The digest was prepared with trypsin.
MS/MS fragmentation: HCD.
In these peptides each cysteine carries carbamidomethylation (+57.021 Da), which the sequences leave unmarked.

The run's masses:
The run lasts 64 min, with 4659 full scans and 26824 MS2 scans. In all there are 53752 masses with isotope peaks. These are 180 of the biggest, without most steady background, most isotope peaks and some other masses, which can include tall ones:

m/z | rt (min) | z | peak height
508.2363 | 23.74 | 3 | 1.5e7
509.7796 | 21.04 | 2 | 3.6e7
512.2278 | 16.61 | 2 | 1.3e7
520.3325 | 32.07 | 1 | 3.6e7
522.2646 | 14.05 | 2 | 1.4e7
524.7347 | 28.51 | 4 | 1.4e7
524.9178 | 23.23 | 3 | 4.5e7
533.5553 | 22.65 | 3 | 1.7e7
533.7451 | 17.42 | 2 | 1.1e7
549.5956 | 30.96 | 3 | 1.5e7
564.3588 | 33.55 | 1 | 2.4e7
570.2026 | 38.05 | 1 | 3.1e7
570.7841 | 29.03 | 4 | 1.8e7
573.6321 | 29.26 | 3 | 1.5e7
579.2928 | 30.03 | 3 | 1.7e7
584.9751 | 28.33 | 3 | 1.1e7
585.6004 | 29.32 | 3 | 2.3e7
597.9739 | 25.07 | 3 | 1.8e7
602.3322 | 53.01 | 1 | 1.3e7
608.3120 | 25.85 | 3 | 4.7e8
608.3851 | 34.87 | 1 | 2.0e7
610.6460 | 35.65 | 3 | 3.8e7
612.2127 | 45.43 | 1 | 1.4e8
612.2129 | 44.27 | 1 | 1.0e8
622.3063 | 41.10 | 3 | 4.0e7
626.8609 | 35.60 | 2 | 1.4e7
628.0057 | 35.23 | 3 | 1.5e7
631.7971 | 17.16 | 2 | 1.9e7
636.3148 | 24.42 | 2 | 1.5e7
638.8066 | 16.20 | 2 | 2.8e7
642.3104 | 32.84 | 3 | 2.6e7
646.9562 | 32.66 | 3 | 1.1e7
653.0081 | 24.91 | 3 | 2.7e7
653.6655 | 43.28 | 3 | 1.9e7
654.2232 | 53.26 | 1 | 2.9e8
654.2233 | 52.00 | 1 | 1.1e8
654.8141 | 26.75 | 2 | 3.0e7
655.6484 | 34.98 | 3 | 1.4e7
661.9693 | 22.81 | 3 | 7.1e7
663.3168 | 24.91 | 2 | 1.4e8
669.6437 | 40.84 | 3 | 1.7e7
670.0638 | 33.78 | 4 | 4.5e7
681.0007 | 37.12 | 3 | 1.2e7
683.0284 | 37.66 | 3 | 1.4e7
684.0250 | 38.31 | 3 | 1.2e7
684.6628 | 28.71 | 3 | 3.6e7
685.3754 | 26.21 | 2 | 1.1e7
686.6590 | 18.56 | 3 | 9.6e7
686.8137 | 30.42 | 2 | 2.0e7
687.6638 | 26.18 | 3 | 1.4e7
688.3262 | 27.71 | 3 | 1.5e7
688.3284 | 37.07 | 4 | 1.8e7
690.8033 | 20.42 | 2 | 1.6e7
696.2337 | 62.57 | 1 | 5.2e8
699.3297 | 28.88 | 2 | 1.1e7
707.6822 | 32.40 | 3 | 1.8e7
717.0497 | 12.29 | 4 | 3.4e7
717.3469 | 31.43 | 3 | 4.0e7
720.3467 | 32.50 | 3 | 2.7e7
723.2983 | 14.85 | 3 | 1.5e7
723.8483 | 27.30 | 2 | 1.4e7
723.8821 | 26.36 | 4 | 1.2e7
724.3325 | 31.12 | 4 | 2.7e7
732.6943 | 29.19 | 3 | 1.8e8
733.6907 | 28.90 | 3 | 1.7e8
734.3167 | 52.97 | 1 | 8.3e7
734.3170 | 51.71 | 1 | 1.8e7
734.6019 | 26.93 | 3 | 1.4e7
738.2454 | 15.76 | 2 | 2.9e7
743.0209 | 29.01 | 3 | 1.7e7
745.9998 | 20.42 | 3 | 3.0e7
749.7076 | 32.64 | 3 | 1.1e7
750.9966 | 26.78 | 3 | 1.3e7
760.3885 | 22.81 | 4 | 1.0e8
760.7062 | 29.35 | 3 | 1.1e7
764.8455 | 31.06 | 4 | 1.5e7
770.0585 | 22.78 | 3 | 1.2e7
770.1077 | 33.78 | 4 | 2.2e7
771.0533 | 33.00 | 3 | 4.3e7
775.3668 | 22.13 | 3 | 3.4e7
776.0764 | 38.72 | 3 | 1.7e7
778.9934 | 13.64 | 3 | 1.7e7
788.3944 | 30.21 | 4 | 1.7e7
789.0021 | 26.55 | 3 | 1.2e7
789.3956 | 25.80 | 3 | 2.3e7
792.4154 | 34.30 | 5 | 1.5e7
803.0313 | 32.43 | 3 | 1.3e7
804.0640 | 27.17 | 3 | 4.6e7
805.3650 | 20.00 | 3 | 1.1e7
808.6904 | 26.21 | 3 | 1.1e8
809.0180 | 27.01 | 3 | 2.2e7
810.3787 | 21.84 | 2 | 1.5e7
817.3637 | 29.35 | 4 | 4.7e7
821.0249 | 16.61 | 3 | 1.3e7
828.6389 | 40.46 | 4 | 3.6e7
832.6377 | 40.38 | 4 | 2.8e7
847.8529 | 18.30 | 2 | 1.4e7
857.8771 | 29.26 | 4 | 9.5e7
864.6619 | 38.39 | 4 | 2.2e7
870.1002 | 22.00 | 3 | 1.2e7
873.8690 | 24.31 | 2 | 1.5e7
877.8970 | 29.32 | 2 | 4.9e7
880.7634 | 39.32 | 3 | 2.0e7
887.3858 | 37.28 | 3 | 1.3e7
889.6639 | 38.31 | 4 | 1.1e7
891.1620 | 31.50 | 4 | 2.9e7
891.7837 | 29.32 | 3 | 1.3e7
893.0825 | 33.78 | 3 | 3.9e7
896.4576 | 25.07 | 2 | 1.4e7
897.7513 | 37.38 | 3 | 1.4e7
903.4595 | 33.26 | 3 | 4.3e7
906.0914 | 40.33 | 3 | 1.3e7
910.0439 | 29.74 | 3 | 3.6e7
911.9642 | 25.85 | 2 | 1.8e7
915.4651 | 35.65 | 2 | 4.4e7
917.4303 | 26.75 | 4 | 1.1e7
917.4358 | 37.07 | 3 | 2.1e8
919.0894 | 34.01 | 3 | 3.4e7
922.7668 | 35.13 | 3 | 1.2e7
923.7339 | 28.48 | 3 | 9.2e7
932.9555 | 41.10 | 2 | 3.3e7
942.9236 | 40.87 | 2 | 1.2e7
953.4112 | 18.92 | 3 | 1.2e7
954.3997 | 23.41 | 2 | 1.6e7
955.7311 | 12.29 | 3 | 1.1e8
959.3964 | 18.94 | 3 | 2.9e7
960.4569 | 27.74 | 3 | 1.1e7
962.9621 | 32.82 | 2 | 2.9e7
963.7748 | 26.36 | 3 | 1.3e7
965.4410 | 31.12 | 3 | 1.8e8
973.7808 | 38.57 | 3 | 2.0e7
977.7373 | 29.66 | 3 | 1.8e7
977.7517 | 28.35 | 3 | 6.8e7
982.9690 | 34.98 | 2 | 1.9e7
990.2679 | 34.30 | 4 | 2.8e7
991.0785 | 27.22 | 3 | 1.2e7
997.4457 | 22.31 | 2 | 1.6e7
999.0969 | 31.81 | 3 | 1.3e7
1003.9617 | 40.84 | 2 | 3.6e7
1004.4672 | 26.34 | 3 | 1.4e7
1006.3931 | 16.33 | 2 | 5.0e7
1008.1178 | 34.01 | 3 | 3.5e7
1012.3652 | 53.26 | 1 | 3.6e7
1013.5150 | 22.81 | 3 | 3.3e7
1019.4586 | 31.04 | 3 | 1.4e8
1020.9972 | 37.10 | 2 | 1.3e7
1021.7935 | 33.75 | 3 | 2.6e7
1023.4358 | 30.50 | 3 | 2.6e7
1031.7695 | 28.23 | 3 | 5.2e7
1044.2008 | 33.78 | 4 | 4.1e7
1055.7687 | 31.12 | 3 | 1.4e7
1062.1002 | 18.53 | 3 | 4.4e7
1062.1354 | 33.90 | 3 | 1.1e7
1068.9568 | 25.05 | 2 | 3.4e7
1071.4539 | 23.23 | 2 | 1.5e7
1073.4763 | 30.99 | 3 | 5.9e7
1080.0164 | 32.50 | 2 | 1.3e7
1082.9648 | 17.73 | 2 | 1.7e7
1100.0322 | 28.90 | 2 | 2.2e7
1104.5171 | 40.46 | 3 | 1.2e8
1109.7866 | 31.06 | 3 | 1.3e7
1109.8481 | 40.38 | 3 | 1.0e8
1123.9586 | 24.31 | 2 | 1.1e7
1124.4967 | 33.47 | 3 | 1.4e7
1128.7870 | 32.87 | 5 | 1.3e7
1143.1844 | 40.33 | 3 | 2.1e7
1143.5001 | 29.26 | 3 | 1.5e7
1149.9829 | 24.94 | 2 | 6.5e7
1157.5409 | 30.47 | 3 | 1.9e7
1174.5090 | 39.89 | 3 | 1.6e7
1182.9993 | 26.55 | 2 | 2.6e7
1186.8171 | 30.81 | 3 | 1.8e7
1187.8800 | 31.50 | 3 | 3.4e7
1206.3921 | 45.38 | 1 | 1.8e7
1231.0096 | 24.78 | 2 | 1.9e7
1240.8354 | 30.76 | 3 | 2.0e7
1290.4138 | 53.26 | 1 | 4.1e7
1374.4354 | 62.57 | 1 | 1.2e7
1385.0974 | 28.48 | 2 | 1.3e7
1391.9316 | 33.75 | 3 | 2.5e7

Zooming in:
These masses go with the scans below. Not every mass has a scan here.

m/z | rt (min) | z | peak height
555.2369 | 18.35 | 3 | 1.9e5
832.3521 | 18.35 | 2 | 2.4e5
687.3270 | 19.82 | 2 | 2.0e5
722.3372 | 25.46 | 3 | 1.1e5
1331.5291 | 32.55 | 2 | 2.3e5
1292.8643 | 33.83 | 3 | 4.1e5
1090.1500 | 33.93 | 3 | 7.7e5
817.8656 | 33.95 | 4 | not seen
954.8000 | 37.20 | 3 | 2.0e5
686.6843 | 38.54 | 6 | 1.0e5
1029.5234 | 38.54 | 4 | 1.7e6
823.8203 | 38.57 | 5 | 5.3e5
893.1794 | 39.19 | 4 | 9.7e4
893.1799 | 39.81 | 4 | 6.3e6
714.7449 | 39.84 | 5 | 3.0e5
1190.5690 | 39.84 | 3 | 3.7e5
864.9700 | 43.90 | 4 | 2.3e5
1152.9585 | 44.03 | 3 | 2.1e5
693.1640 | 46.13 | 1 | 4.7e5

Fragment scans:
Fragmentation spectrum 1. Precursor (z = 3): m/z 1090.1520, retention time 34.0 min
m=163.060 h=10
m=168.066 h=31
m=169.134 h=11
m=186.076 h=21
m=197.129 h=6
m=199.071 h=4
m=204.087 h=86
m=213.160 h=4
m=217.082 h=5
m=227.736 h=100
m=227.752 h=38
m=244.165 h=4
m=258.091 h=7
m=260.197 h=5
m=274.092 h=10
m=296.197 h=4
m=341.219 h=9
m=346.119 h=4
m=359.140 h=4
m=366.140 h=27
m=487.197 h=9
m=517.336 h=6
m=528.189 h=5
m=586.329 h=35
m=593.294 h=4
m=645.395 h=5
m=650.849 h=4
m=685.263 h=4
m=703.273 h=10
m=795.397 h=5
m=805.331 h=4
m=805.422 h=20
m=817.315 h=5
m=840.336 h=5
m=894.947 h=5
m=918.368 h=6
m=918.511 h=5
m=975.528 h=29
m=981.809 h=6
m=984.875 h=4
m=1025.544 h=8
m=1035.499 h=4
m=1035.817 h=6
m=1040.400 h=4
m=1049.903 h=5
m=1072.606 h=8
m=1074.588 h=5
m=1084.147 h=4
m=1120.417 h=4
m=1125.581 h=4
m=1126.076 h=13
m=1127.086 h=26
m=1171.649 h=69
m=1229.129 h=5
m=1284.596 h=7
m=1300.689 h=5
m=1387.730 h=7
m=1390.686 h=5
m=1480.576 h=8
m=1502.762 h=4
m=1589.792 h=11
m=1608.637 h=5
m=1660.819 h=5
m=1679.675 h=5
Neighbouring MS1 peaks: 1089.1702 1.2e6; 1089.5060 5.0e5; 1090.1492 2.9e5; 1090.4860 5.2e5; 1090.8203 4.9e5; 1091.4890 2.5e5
Peak labels: 260.197: y2, 517.336: y5, 645.395: y6, 805.422: y7, 918.511: y8, 975.528: y9, 1074.588: y10, 1171.649: y11, 586.329: y11++, 1300.689: y12, 650.849: y12++, 1387.730: y13, 1502.762: y14, 1589.792: y15, 795.397: y15++, 1660.819: y16, 894.947: y17++, 217.082: b2, 703.273: b6, 918.368: b8, 1120.417: b10, 1480.576: b13, 1608.637: b14, 1679.675: b15, 199.071: b2-H2O, 685.263: b6-H2O, 1084.147: precursor-H2O+++, 346.119: int. CQG, 359.140: int. PCT, 487.197: int. PCTQ
Putative IDs:
1. ESPCTQSQDSCSLQASDSEPVGLCQGSLIK	high, 99%

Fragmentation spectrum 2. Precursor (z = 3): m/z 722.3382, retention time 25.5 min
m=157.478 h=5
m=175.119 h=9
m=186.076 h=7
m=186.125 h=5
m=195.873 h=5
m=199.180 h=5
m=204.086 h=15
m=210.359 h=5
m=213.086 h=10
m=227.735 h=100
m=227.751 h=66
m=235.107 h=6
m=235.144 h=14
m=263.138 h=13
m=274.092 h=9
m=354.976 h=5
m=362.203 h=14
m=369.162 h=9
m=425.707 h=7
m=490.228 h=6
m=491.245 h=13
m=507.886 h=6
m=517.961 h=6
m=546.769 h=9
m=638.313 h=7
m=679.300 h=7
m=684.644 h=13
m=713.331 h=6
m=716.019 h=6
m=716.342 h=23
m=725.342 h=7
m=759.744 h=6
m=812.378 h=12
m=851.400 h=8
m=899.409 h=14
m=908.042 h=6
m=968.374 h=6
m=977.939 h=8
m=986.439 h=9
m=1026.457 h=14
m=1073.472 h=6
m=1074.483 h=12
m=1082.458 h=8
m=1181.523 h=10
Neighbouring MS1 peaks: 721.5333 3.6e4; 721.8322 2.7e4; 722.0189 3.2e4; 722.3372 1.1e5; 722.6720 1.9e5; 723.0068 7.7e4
Peak labels: 362.203: y3, 491.245: y4, 638.313: y5, 725.342: y6, 812.378: y7, 899.409: y8, 986.439: y9, 1073.472: y10, 977.939: y18++, 1026.457: y19++, 684.644: y19+++, 425.707: b8++, 546.769: b10++, 713.331: y13-H2O++
Putative IDs:
1. IPDSTHAQLESSSSSFESQK	high, 99%

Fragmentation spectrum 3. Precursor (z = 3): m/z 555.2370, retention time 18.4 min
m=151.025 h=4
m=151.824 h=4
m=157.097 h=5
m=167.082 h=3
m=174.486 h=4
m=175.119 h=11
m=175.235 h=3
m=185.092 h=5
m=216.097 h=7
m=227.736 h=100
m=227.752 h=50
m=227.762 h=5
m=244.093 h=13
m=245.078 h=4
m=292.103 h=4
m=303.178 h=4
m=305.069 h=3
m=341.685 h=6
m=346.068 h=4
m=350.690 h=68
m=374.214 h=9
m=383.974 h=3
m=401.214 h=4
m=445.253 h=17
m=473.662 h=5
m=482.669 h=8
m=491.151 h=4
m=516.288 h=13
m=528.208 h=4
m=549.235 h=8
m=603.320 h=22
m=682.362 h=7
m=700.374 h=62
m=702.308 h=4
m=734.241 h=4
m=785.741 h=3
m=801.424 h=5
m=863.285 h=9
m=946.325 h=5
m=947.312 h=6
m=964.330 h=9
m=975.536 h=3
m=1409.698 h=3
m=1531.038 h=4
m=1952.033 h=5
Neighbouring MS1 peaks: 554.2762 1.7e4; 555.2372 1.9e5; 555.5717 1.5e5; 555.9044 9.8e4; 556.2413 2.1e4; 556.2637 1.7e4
Peak labels: 175.119: y1, 303.178: y2, 374.214: y3, 445.253: y4, 516.288: y5, 603.320: y6, 700.374: y7, 350.690: y7++, 801.424: y8, 401.214: y8++, 244.093: b2, 491.151: b4, 734.241: b6, 863.285: b7, 964.330: b8, 682.362: y7-H2O, 341.685: y7-H2O++, 946.325: b8-H2O, 947.312: b8-NH3, 216.097: a2, 549.235: precursor-H2O+++, 157.097: int. PS-CO, 167.082: int. PS-H2O, 185.092: int. PS, 245.078: int. DE
Putative IDs:
1. NESCQDETPSAAAQR	high, 99%

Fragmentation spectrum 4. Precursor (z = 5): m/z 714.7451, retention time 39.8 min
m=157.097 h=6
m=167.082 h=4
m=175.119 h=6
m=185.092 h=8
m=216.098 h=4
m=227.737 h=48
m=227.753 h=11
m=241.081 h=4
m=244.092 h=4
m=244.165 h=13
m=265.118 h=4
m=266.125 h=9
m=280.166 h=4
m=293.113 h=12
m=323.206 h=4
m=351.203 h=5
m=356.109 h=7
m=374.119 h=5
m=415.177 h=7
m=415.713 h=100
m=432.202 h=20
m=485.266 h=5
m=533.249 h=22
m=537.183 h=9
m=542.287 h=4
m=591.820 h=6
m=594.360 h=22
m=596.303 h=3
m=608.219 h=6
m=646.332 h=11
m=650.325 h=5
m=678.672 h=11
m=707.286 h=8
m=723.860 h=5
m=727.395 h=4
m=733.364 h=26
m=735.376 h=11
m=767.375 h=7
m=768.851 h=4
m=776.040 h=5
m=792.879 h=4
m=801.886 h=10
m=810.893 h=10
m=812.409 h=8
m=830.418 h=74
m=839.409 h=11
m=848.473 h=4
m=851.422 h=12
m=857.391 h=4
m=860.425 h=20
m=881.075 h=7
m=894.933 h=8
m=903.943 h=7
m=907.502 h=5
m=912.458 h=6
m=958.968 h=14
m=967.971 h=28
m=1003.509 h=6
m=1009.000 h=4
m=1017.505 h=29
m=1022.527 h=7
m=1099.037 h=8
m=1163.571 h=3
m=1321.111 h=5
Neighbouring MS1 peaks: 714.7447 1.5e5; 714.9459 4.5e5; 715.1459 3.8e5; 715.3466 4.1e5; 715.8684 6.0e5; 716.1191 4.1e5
Peak labels: 175.119: y1, 432.202: y3, 533.249: y4, 646.332: y5, 733.364: y6, 830.418: y7, 415.713: y7++, 768.851: y13++, 266.125: b2, 735.376: b6, 650.325: b11++, 723.860: b12++, 767.375: b13++, 810.893: b14++, 860.425: b15++, 903.943: b16++, 967.971: b17++, 1017.505: b18++, 678.672: b18+++, 1099.037: b19++, 776.040: b20+++, 857.391: b22+++, 1321.111: b23++, 881.075: b23+++, 415.177: y3-NH3, 812.409: y7-H2O, 912.458: y8-NH3, 801.886: b14-H2O++, 851.422: b15-H2O++, 894.933: b16-H2O++, 958.968: b17-H2O++, 1009.000: b18-NH3++, 157.097: int. PS-CO, 167.082: int. PS-H2O, 185.092: int. PS, 216.098: int. SQ, 244.092: int. QD, 265.118: int. YE-CO, 293.113: int. YE, 356.109: int. EED-H2O, 374.119: int. EED, 537.183: int. YEED
Putative IDs:
1. HQQLLDLAQDHFSSVSQVYEEDAVPSITPCR	high, 99%
Apparently also in the isolation window: QVAVSELLENVGQVNEQDGGAQPGPVPK (4+, m/z 715.62): 244.165: y2, 594.360: y6, 727.395: b7, 907.502: y10, 1022.527: y11

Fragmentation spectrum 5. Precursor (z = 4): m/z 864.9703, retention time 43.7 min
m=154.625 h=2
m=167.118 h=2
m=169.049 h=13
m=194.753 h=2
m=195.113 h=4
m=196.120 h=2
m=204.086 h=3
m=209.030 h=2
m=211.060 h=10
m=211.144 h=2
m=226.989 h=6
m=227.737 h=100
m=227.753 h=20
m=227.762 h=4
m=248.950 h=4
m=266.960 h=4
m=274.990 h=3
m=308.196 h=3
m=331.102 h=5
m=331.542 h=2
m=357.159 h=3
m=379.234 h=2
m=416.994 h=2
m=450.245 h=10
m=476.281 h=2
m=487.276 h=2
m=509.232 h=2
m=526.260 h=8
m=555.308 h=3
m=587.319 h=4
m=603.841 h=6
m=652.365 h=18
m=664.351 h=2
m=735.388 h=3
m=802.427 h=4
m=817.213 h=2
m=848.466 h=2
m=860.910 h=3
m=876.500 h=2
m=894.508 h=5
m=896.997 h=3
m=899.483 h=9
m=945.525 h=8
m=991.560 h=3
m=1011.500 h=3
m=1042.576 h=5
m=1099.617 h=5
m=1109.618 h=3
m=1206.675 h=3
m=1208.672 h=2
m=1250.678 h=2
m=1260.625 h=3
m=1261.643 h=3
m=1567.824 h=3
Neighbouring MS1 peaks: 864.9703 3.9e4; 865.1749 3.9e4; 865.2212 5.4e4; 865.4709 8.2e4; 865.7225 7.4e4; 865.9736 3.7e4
Peak labels: 802.427: y8, 899.483: y9, 450.245: y9++, 1109.618: y11, 555.308: y11++, 1206.675: y12, 603.841: y12++, 652.365: y13++, 848.466: y17++, 896.997: y18++, 945.525: y19++, 526.260: b6, 1260.625: b13, 1567.824: b16, 509.232: b6-NH3, 308.196: int. PIP, 357.159: int. PCV, 379.234: int. PAPI, 587.319: int. PPPPPT, 664.351: int. PIPCVP
Putative IDs:
1. GNPSAVPAPIPCVPPLPPPPPTPPPLPPASALSEK	fairly high, 90%

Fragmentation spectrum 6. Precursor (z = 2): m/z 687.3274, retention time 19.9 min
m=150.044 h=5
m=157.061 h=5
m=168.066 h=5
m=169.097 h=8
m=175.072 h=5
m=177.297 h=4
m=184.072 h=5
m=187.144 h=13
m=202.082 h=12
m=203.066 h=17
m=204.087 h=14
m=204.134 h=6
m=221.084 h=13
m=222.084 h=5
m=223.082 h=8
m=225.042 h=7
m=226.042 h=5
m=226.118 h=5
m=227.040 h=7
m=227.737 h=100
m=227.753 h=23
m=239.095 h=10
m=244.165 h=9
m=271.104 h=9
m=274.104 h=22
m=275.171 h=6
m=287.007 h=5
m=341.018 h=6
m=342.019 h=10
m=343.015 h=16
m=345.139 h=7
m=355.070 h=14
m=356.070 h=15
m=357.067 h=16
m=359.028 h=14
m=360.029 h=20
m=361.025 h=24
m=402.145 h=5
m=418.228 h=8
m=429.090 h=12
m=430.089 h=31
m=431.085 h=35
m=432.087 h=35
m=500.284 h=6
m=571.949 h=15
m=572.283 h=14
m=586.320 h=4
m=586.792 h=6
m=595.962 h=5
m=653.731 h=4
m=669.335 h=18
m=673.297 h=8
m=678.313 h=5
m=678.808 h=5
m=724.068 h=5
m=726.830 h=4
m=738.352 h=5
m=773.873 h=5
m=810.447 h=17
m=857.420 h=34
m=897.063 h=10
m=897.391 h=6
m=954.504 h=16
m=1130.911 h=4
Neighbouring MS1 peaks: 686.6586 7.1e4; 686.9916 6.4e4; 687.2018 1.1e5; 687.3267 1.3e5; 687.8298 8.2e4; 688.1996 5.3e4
Peak labels: 244.165: y2, 500.284: y4, 810.447: y7, 954.504: y9, 586.792: y11++, 202.082: b2, 184.072: b2-H2O, 271.104: b3-H2O, 402.145: b4-H2O, 678.808: precursor-NH3++
Putative IDs:
1. NSSMGSPVNQQPK	fairly high, 90%

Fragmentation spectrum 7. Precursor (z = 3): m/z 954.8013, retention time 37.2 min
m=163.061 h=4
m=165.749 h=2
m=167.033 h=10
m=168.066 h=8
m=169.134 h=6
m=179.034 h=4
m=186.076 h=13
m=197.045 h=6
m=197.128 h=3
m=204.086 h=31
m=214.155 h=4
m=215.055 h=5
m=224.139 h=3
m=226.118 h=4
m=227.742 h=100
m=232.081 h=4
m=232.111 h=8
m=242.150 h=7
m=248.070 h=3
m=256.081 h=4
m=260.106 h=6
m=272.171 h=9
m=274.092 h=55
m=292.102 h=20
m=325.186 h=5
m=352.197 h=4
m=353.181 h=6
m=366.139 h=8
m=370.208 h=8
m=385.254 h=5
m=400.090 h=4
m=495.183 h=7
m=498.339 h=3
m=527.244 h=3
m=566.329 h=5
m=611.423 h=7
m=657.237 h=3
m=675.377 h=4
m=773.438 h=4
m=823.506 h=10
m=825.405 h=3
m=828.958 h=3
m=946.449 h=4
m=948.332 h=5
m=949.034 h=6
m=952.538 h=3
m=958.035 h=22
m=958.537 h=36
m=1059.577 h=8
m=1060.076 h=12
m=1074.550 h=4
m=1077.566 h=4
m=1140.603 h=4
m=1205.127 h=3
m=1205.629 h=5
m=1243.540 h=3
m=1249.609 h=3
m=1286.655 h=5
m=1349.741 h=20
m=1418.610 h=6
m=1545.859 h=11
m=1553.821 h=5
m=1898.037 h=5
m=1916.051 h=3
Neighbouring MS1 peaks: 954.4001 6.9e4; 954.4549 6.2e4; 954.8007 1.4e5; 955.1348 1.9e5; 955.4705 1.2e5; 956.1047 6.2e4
Peak labels: 272.171: y2, 385.254: y3, 498.339: y4, 611.423: y5, 823.506: y7, 952.538: y8, 1349.741: y12, 675.377: y12++, 1545.859: y14, 773.438: y14++, 242.150: b2, 370.208: b3, 566.329: b5, 828.958: y15-NH3++, 224.139: b2-H2O, 352.197: b3-H2O, 353.181: b3-NH3, 1074.550: b10-H2O, 214.155: a2, 168.066: HexNAc-2H2O, 186.076: HexNAc-H2O, 204.086: HexNAc, 274.092: NeuAc-H2O, 292.102: NeuAc, 366.139: HexHexNAc, 657.237: HexHexNAcNeuAc, 958.035: Y0++, 1059.577: Y1++, 169.134: int. PV-CO, 197.128: int. PV, 226.118: int. QP, 325.186: int. QPV, 527.244: int. PATQE, 958.537: Y0++ isotope, 1060.076: Y1++ isotope
Putative IDs:
1. QLQPVPAT(O-HexNAc1Hex1NeuAc2)QEPDIILPR	fairly high, 90%

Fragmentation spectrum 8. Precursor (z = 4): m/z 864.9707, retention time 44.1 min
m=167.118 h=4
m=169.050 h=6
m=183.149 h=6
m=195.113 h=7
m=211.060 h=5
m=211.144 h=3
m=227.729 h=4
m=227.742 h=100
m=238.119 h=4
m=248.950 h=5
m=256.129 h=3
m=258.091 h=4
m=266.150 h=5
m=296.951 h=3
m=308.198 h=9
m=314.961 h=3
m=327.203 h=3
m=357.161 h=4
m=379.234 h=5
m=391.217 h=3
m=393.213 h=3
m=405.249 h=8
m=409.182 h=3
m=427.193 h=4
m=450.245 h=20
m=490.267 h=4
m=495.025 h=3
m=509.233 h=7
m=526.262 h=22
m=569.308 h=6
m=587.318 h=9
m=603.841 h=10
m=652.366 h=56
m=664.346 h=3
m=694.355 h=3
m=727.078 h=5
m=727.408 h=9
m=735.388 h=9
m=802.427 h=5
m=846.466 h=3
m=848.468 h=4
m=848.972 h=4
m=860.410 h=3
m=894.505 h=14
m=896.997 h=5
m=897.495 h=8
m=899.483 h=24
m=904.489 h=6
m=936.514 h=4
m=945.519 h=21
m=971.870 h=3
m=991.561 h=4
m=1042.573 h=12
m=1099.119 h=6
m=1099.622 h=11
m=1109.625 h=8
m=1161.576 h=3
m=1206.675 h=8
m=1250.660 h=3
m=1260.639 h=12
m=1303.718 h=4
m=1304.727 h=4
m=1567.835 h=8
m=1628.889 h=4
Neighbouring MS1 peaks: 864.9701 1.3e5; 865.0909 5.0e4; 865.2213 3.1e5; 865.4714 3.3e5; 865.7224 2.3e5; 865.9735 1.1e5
Same precursor as scan 5 and at about the same time. Recurring here: scan 5's y9++, y11, y12, y12++, y13++, y17++, y18++ and y19++.
Peak labels: 802.427: y8, 899.483: y9, 450.245: y9++, 1109.625: y11, 1206.675: y12, 603.841: y12++, 1303.718: y13, 652.366: y13++, 848.468: y17++, 896.997: y18++, 945.519: y19++, 1099.119: y22++, 427.193: b5, 526.262: b6, 694.355: b8, 904.489: b10, 1161.576: b12, 1260.639: b13, 1567.835: b16, 936.514: y19-H2O++, 409.182: b5-H2O, 509.233: b6-NH3, 167.118: int. PP-CO, 183.149: int. PI-CO, 195.113: int. PP, 211.144: int. PI, 238.119: int. PSA-H2O, 256.129: int. PSA, 258.091: int. PC, 266.150: int. PAP, 308.198: int. PIP, 357.161: int. PCV, 379.234: int. PAPI, 393.213: int. PPPT, 405.249: int. PPLP, 490.267: int. PPPPT, 587.318: int. PPPPPT, 664.346: int. PIPCVP, 848.972: y17++ isotope, 897.495: y18++ isotope, 1099.622: y22++ isotope, 1304.727: y13 isotope
Putative IDs:
1. GNPSAVPAPIPCVPPLPPPPPTPPPLPPASALSEK	fairly high, 90%

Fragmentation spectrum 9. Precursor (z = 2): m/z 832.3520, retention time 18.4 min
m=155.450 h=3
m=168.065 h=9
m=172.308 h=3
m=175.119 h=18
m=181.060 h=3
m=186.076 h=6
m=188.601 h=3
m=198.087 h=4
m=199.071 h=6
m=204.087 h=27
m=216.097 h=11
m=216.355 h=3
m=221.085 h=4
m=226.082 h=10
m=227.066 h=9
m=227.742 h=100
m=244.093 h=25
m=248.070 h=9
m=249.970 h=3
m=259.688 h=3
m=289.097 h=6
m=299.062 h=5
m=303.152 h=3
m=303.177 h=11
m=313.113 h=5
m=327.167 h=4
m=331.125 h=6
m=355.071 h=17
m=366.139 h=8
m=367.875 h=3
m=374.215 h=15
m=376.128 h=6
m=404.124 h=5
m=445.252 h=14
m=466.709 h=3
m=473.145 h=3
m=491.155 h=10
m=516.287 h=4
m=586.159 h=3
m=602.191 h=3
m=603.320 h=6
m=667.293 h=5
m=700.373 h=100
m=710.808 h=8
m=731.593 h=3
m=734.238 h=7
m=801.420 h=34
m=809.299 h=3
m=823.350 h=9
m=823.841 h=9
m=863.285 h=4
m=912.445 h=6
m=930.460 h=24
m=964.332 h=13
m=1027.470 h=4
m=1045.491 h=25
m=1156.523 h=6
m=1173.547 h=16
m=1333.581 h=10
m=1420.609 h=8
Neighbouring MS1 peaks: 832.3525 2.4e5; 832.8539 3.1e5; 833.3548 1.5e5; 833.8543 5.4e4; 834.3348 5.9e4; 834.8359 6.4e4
The same neutral mass as scan 3, in a different charge state and at about the same time. Shared peaks include that scan's y1, y2, y3, y4, y5, y6, y7 and y8.
Peak labels: 175.119: y1, 303.177: y2, 374.215: y3, 445.252: y4, 516.287: y5, 603.320: y6, 700.373: y7, 801.420: y8, 930.460: y9, 1045.491: y10, 1173.547: y11, 1333.581: y12, 667.293: y12++, 1420.609: y13, 710.808: y13++, 244.093: b2, 331.125: b3, 491.155: b4, 734.238: b6, 863.285: b7, 964.332: b8, 912.445: y9-H2O, 1027.470: y10-H2O, 1156.523: y11-NH3, 226.082: b2-H2O, 227.066: b2-NH3, 313.113: b3-H2O, 473.145: b4-H2O, 602.191: b5-NH3, 216.097: a2, 823.350: precursor-H2O++, 823.841: precursor-NH3++, 248.070: int. SC, 289.097: int. CQ, 327.167: int. PSAA, 376.128: int. SCQ, 404.124: int. CQD
Putative IDs:
1. NESCQDETPSAAAQR	high, 99%

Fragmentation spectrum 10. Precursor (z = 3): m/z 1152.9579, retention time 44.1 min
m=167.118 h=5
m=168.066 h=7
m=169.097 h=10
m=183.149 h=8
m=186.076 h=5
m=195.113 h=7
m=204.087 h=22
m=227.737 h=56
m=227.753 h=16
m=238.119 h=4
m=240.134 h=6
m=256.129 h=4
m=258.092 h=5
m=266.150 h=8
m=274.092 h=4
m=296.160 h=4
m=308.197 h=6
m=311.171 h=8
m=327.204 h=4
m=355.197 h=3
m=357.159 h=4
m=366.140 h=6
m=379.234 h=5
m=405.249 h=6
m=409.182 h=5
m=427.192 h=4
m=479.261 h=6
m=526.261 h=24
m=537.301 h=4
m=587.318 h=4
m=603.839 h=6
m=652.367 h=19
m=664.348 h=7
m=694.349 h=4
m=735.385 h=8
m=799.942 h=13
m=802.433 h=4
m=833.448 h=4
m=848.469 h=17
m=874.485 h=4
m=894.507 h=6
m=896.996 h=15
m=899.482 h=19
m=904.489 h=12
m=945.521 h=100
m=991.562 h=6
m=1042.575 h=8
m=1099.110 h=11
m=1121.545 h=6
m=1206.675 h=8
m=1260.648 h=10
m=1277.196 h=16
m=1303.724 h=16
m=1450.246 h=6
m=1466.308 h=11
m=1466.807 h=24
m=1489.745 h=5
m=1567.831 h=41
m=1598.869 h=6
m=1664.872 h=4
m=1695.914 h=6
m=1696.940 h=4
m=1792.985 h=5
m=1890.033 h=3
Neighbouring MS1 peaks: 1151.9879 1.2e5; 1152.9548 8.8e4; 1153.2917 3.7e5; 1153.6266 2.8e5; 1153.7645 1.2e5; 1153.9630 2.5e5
The same neutral mass as scan 5, at another charge and at about the same time. Shared peaks include scan 5's y8, y9, y12, y12++, y13++, y17++, y18++ and y19++.
Peak labels: 802.433: y8, 899.482: y9, 1206.675: y12, 603.839: y12++, 1303.724: y13, 652.367: y13++, 1598.869: y16, 799.942: y16++, 1695.914: y17, 848.469: y17++, 1792.985: y18, 896.996: y18++, 1890.033: y19, 945.521: y19++, 1099.110: y22++, 1277.196: y25++, 1466.308: y29++, 427.192: b5, 526.261: b6, 694.349: b8, 904.489: b10, 1260.648: b13, 1567.831: b16, 1664.872: b17, 409.182: b5-H2O, 167.118: int. PP-CO, 169.097: int. PA, 195.113: int. PP, 238.119: int. PSA-H2O, 256.129: int. PSA, 258.092: int. PC, 266.150: int. PAP, 296.160: int. PPT, 308.197: int. PIP, 355.197: int. PSAV, 357.159: int. PCV, 379.234: int. PAPI, 405.249: int. PPLP, 537.301: int. PPASAL, 587.318: int. PPPPPT, 664.348: int. PIPCVP, 1466.807: y29++ isotope
Putative IDs:
1. GNPSAVPAPIPCVPPLPPPPPTPPPLPPASALSEK	fairly high, 90%

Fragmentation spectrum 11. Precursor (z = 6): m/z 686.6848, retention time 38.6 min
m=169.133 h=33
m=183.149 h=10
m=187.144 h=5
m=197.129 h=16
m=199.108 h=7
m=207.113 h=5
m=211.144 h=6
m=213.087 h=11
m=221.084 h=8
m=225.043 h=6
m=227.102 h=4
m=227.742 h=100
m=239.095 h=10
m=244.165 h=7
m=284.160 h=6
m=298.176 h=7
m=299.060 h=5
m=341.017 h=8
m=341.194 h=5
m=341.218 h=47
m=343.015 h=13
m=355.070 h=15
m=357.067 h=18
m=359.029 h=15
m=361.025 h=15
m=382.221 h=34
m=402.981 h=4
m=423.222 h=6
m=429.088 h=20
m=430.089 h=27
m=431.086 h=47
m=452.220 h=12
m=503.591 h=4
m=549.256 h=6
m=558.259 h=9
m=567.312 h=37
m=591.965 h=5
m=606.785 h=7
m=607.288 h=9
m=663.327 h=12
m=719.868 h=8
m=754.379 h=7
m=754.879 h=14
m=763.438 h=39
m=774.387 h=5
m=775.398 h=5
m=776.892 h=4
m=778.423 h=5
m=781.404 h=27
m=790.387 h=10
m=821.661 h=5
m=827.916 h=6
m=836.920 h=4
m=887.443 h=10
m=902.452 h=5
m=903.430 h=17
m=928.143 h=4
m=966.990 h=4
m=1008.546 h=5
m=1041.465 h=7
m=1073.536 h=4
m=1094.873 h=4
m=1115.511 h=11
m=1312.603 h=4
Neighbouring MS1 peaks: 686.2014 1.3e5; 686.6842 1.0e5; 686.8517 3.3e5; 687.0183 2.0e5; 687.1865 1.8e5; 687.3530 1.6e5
Peak labels: 244.165: y2, 341.218: y3, 567.312: y5, 284.160: y5++, 763.438: y7, 382.221: y7++, 902.452: y18++, 1073.536: y21++, 781.404: y23+++, 774.387: b8, 903.430: b9, 452.220: b9++, 1115.511: b11, 558.259: b11++, 606.785: b12++, 663.327: b13++, 719.868: b14++, 836.920: b16++, 887.443: b17++, 549.256: b11-H2O++, 754.379: b15-H2O++, 754.879: b15-NH3++, 827.916: b16-H2O++, 298.176: int. TPV, 341.194: int. SRP, 423.222: int. PVEP, 607.288: b12++ isotope
Putative IDs:
1. APSHQGPVEPDPILSFTPVTLQSRPEPSSGDGAPVPEPPK	fairly high, 90%

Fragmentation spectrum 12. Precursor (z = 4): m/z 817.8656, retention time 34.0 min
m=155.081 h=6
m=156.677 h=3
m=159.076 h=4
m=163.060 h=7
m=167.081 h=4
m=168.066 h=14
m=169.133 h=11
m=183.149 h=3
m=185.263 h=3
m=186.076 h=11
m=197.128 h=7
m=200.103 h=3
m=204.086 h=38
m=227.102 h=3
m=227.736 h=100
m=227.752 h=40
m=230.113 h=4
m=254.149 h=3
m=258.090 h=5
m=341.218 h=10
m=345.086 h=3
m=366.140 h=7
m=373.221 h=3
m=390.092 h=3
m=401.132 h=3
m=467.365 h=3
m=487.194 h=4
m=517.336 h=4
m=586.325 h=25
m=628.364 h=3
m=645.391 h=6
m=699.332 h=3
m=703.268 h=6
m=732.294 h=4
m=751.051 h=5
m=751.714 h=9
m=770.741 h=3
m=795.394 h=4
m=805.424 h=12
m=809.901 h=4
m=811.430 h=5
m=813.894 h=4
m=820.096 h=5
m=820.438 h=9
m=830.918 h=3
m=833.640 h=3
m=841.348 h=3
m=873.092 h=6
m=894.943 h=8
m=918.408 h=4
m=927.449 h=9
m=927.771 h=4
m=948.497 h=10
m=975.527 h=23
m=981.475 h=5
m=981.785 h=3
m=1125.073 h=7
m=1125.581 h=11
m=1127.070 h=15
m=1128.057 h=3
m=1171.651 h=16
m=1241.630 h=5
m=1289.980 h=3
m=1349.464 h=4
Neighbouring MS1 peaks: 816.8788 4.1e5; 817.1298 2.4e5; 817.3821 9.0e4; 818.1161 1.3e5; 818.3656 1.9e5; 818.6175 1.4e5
The same neutral mass as scan 1, at another charge and at about the same time. The peaks in common include scan 1's y5, y6, y7, y9, y11, y11++, y15++ and y17++.
Peak labels: 517.336: y5, 645.391: y6, 805.424: y7, 975.527: y9, 1171.651: y11, 586.325: y11++, 795.394: y15++, 830.918: y16++, 894.943: y17++, 703.268: b6, 628.364: y6-NH3, 1349.464: b12-H2O, 254.149: int. PVG, 487.194: int. PCTQ
Putative IDs:
1. ESPCTQSQDSCSLQASDSEPVGLCQGSLIK	fairly high, 90%

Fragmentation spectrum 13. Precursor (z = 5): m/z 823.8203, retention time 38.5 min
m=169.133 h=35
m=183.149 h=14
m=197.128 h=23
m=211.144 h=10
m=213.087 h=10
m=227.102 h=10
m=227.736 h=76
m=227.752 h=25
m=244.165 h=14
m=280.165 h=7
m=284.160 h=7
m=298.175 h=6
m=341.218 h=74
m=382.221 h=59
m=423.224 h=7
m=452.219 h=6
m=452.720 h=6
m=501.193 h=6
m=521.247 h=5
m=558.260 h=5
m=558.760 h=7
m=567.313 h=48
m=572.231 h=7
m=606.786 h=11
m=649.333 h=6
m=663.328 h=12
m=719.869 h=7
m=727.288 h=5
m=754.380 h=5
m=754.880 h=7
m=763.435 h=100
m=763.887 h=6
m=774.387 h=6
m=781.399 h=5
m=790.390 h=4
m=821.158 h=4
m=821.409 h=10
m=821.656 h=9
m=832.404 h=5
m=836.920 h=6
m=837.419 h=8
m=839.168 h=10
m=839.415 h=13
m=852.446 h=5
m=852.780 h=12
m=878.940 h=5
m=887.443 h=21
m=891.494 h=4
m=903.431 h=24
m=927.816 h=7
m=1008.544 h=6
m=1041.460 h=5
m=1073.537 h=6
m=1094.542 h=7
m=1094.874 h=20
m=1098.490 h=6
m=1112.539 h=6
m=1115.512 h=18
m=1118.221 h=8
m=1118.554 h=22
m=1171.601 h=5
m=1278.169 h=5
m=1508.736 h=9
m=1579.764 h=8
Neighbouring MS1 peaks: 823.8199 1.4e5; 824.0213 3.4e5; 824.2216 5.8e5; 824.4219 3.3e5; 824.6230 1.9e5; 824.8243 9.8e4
Same neutral mass as scan 11, at another charge and at about the same time. The peaks in common include scan 11's y2, y3, y5, y5++, y7, y7++, y21++ and y23+++.
Peak labels: 244.165: y2, 341.218: y3, 567.313: y5, 284.160: y5++, 763.435: y7, 382.221: y7++, 891.494: y9, 1073.537: y21++, 1171.601: y23++, 781.399: y23+++, 521.247: b5, 774.387: b8, 903.431: b9, 452.219: b9++, 1115.512: b11, 558.260: b11++, 606.786: b12++, 663.328: b13++, 719.869: b14++, 836.920: b16++, 887.443: b17++, 1278.169: b24++, 852.446: b24+++, 927.816: b26+++, 1094.542: b32+++, 1118.221: b33+++, 1098.490: b11-NH3, 1508.736: b15-NH3, 754.380: b15-H2O++, 169.133: int. PV-CO, 183.149: int. PI-CO, 197.128: int. PV, 211.144: int. PI, 213.087: int. PD, 227.102: int. EP, 280.165: int. TPV-H2O, 298.175: int. TPV, 423.224: int. PVEP, 501.193: int. PSSGDG, 452.720: b9++ isotope, 558.760: b11++ isotope, 754.880: b15-H2O++ isotope, 837.419: b16++ isotope, 852.780: b24+++ isotope, 1094.874: b32+++ isotope, 1118.554: b33+++ isotope
Putative IDs:
1. APSHQGPVEPDPILSFTPVTLQSRPEPSSGDGAPVPEPPK	fairly high, 90%

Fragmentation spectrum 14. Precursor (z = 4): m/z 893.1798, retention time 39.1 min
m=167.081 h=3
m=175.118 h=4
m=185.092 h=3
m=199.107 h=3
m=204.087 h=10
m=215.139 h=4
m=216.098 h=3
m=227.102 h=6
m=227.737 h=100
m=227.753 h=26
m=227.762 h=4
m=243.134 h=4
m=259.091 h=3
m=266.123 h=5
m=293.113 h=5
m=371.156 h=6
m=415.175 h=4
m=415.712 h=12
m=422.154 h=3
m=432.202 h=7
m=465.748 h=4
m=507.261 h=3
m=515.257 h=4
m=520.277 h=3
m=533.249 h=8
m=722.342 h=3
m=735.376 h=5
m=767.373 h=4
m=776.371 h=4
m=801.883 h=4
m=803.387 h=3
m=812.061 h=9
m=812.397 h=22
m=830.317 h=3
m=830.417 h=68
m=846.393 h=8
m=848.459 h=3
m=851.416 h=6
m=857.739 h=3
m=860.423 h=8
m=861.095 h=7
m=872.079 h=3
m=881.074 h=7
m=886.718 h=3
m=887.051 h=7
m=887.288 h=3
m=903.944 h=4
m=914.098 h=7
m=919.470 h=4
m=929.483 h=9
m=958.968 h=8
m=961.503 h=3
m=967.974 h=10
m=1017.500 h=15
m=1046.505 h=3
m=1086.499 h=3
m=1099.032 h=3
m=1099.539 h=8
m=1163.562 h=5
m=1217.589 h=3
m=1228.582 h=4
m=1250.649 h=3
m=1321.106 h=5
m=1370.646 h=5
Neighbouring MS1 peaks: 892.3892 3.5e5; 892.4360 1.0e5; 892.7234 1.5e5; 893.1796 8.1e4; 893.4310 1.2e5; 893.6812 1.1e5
Same neutral mass as scan 4, in a different charge state. The peaks in common include that scan's b19++, b23++, b23+++, y1, y3, y4, y7 and y7++.
Peak labels: 175.118: y1, 432.202: y3, 533.249: y4, 830.417: y7, 415.712: y7++, 929.483: y8, 266.123: b2, 507.261: b4, 735.376: b6, 848.459: b7, 767.373: b13++, 860.423: b15++, 903.944: b16++, 967.974: b17++, 1017.500: b18++, 1099.032: b19++, 1163.562: b20++, 1321.106: b23++, 881.074: b23+++, 1370.646: b24++, 914.098: b24+++, 415.175: y3-NH3, 812.397: y7-H2O, 801.883: b14-H2O++, 851.416: b15-H2O++, 958.968: b17-H2O++, 167.081: int. PS-H2O, 185.092: int. PS, 199.107: int. TP, 215.139: int. IT, 216.098: int. SQ, 259.091: int. EE, 293.113: int. YE, 422.154: int. YEE, 1099.539: b19++ isotope
Putative IDs:
1. HQQLLDLAQDHFSSVSQVYEEDAVPSITPCR	high, 99%

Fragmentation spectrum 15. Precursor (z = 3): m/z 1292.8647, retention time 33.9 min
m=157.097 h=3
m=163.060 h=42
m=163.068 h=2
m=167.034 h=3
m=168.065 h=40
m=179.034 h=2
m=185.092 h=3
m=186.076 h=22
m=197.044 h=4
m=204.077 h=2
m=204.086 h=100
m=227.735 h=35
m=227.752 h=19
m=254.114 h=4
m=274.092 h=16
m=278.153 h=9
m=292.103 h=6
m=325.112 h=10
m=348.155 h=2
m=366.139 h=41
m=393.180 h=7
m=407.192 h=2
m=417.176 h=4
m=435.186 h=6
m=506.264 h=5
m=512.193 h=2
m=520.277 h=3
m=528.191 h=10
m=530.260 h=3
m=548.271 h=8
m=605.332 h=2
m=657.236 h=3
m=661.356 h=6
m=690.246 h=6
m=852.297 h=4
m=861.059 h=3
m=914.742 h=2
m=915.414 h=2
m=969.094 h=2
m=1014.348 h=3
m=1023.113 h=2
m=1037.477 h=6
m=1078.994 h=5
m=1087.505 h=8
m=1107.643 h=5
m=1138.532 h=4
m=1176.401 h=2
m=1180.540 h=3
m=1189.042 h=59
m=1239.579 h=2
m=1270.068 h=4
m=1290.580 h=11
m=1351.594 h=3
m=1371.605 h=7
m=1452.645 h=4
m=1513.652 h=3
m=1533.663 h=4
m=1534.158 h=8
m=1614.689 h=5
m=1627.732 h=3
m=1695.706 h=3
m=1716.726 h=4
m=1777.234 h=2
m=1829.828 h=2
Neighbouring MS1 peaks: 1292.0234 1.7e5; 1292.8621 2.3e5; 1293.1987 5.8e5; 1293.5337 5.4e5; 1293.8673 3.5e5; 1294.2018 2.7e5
Peak labels: 278.153: y2, 393.180: y3, 506.264: y4, 605.332: y5, 1037.477: y9, 1138.532: y10, 1239.579: y11, 1513.652: y13, 185.092: b2, 435.186: b4, 548.271: b5, 661.356: b6, 254.114: b3-H2O, 417.176: b4-H2O, 530.260: b5-H2O, 157.097: a2, 407.192: a4, 520.277: a5, 168.065: HexNAc-2H2O, 186.076: HexNAc-H2O, 204.086: HexNAc, 366.139: HexHexNAc, 528.191: Hex2HexNAc, 914.742: Y3+++, 1087.505: Y0++, 1189.042: Y1++, 1290.580: Y2++, 1371.605: Y3++, 1452.645: Y4++, 1533.663: Y5++, 348.155: int. PSY, 1534.158: Y5++ isotope
Putative IDs:
1. SPSYIICNTTSSEEVLDMK with an N-glycan of about 1703 Da, composition not settled	fairly high, 90%

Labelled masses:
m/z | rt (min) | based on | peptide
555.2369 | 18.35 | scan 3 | NESCQDETPSAAAQR
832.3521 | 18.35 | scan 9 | NESCQDETPSAAAQR
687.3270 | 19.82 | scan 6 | NSSMGSPVNQQPK
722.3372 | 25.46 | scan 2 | IPDSTHAQLESSSSSFESQK
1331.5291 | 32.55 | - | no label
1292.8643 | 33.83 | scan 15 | SPSYIICNTTSSEEVLDMK, glycosylated (about 1703 Da of glycan, composition uncertain)
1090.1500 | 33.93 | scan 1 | ESPCTQSQDSCSLQASDSEPVGLCQGSLIK
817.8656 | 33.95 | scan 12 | ESPCTQSQDSCSLQASDSEPVGLCQGSLIK
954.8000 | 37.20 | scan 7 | QLQPVPAT(O-HexNAc1Hex1NeuAc2)QEPDIILPR
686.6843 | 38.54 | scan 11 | APSHQGPVEPDPILSFTPVTLQSRPEPSSGDGAPVPEPPK
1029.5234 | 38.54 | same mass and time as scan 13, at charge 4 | APSHQGPVEPDPILSFTPVTLQSRPEPSSGDGAPVPEPPK
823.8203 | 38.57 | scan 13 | APSHQGPVEPDPILSFTPVTLQSRPEPSSGDGAPVPEPPK
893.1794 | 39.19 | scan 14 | HQQLLDLAQDHFSSVSQVYEEDAVPSITPCR
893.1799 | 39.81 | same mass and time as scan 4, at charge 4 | HQQLLDLAQDHFSSVSQVYEEDAVPSITPCR
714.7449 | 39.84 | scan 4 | HQQLLDLAQDHFSSVSQVYEEDAVPSITPCR
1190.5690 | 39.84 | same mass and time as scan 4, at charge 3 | HQQLLDLAQDHFSSVSQVYEEDAVPSITPCR
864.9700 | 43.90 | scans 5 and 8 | GNPSAVPAPIPCVPPLPPPPPTPPPLPPASALSEK
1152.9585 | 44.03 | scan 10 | GNPSAVPAPIPCVPPLPPPPPTPPPLPPASALSEK
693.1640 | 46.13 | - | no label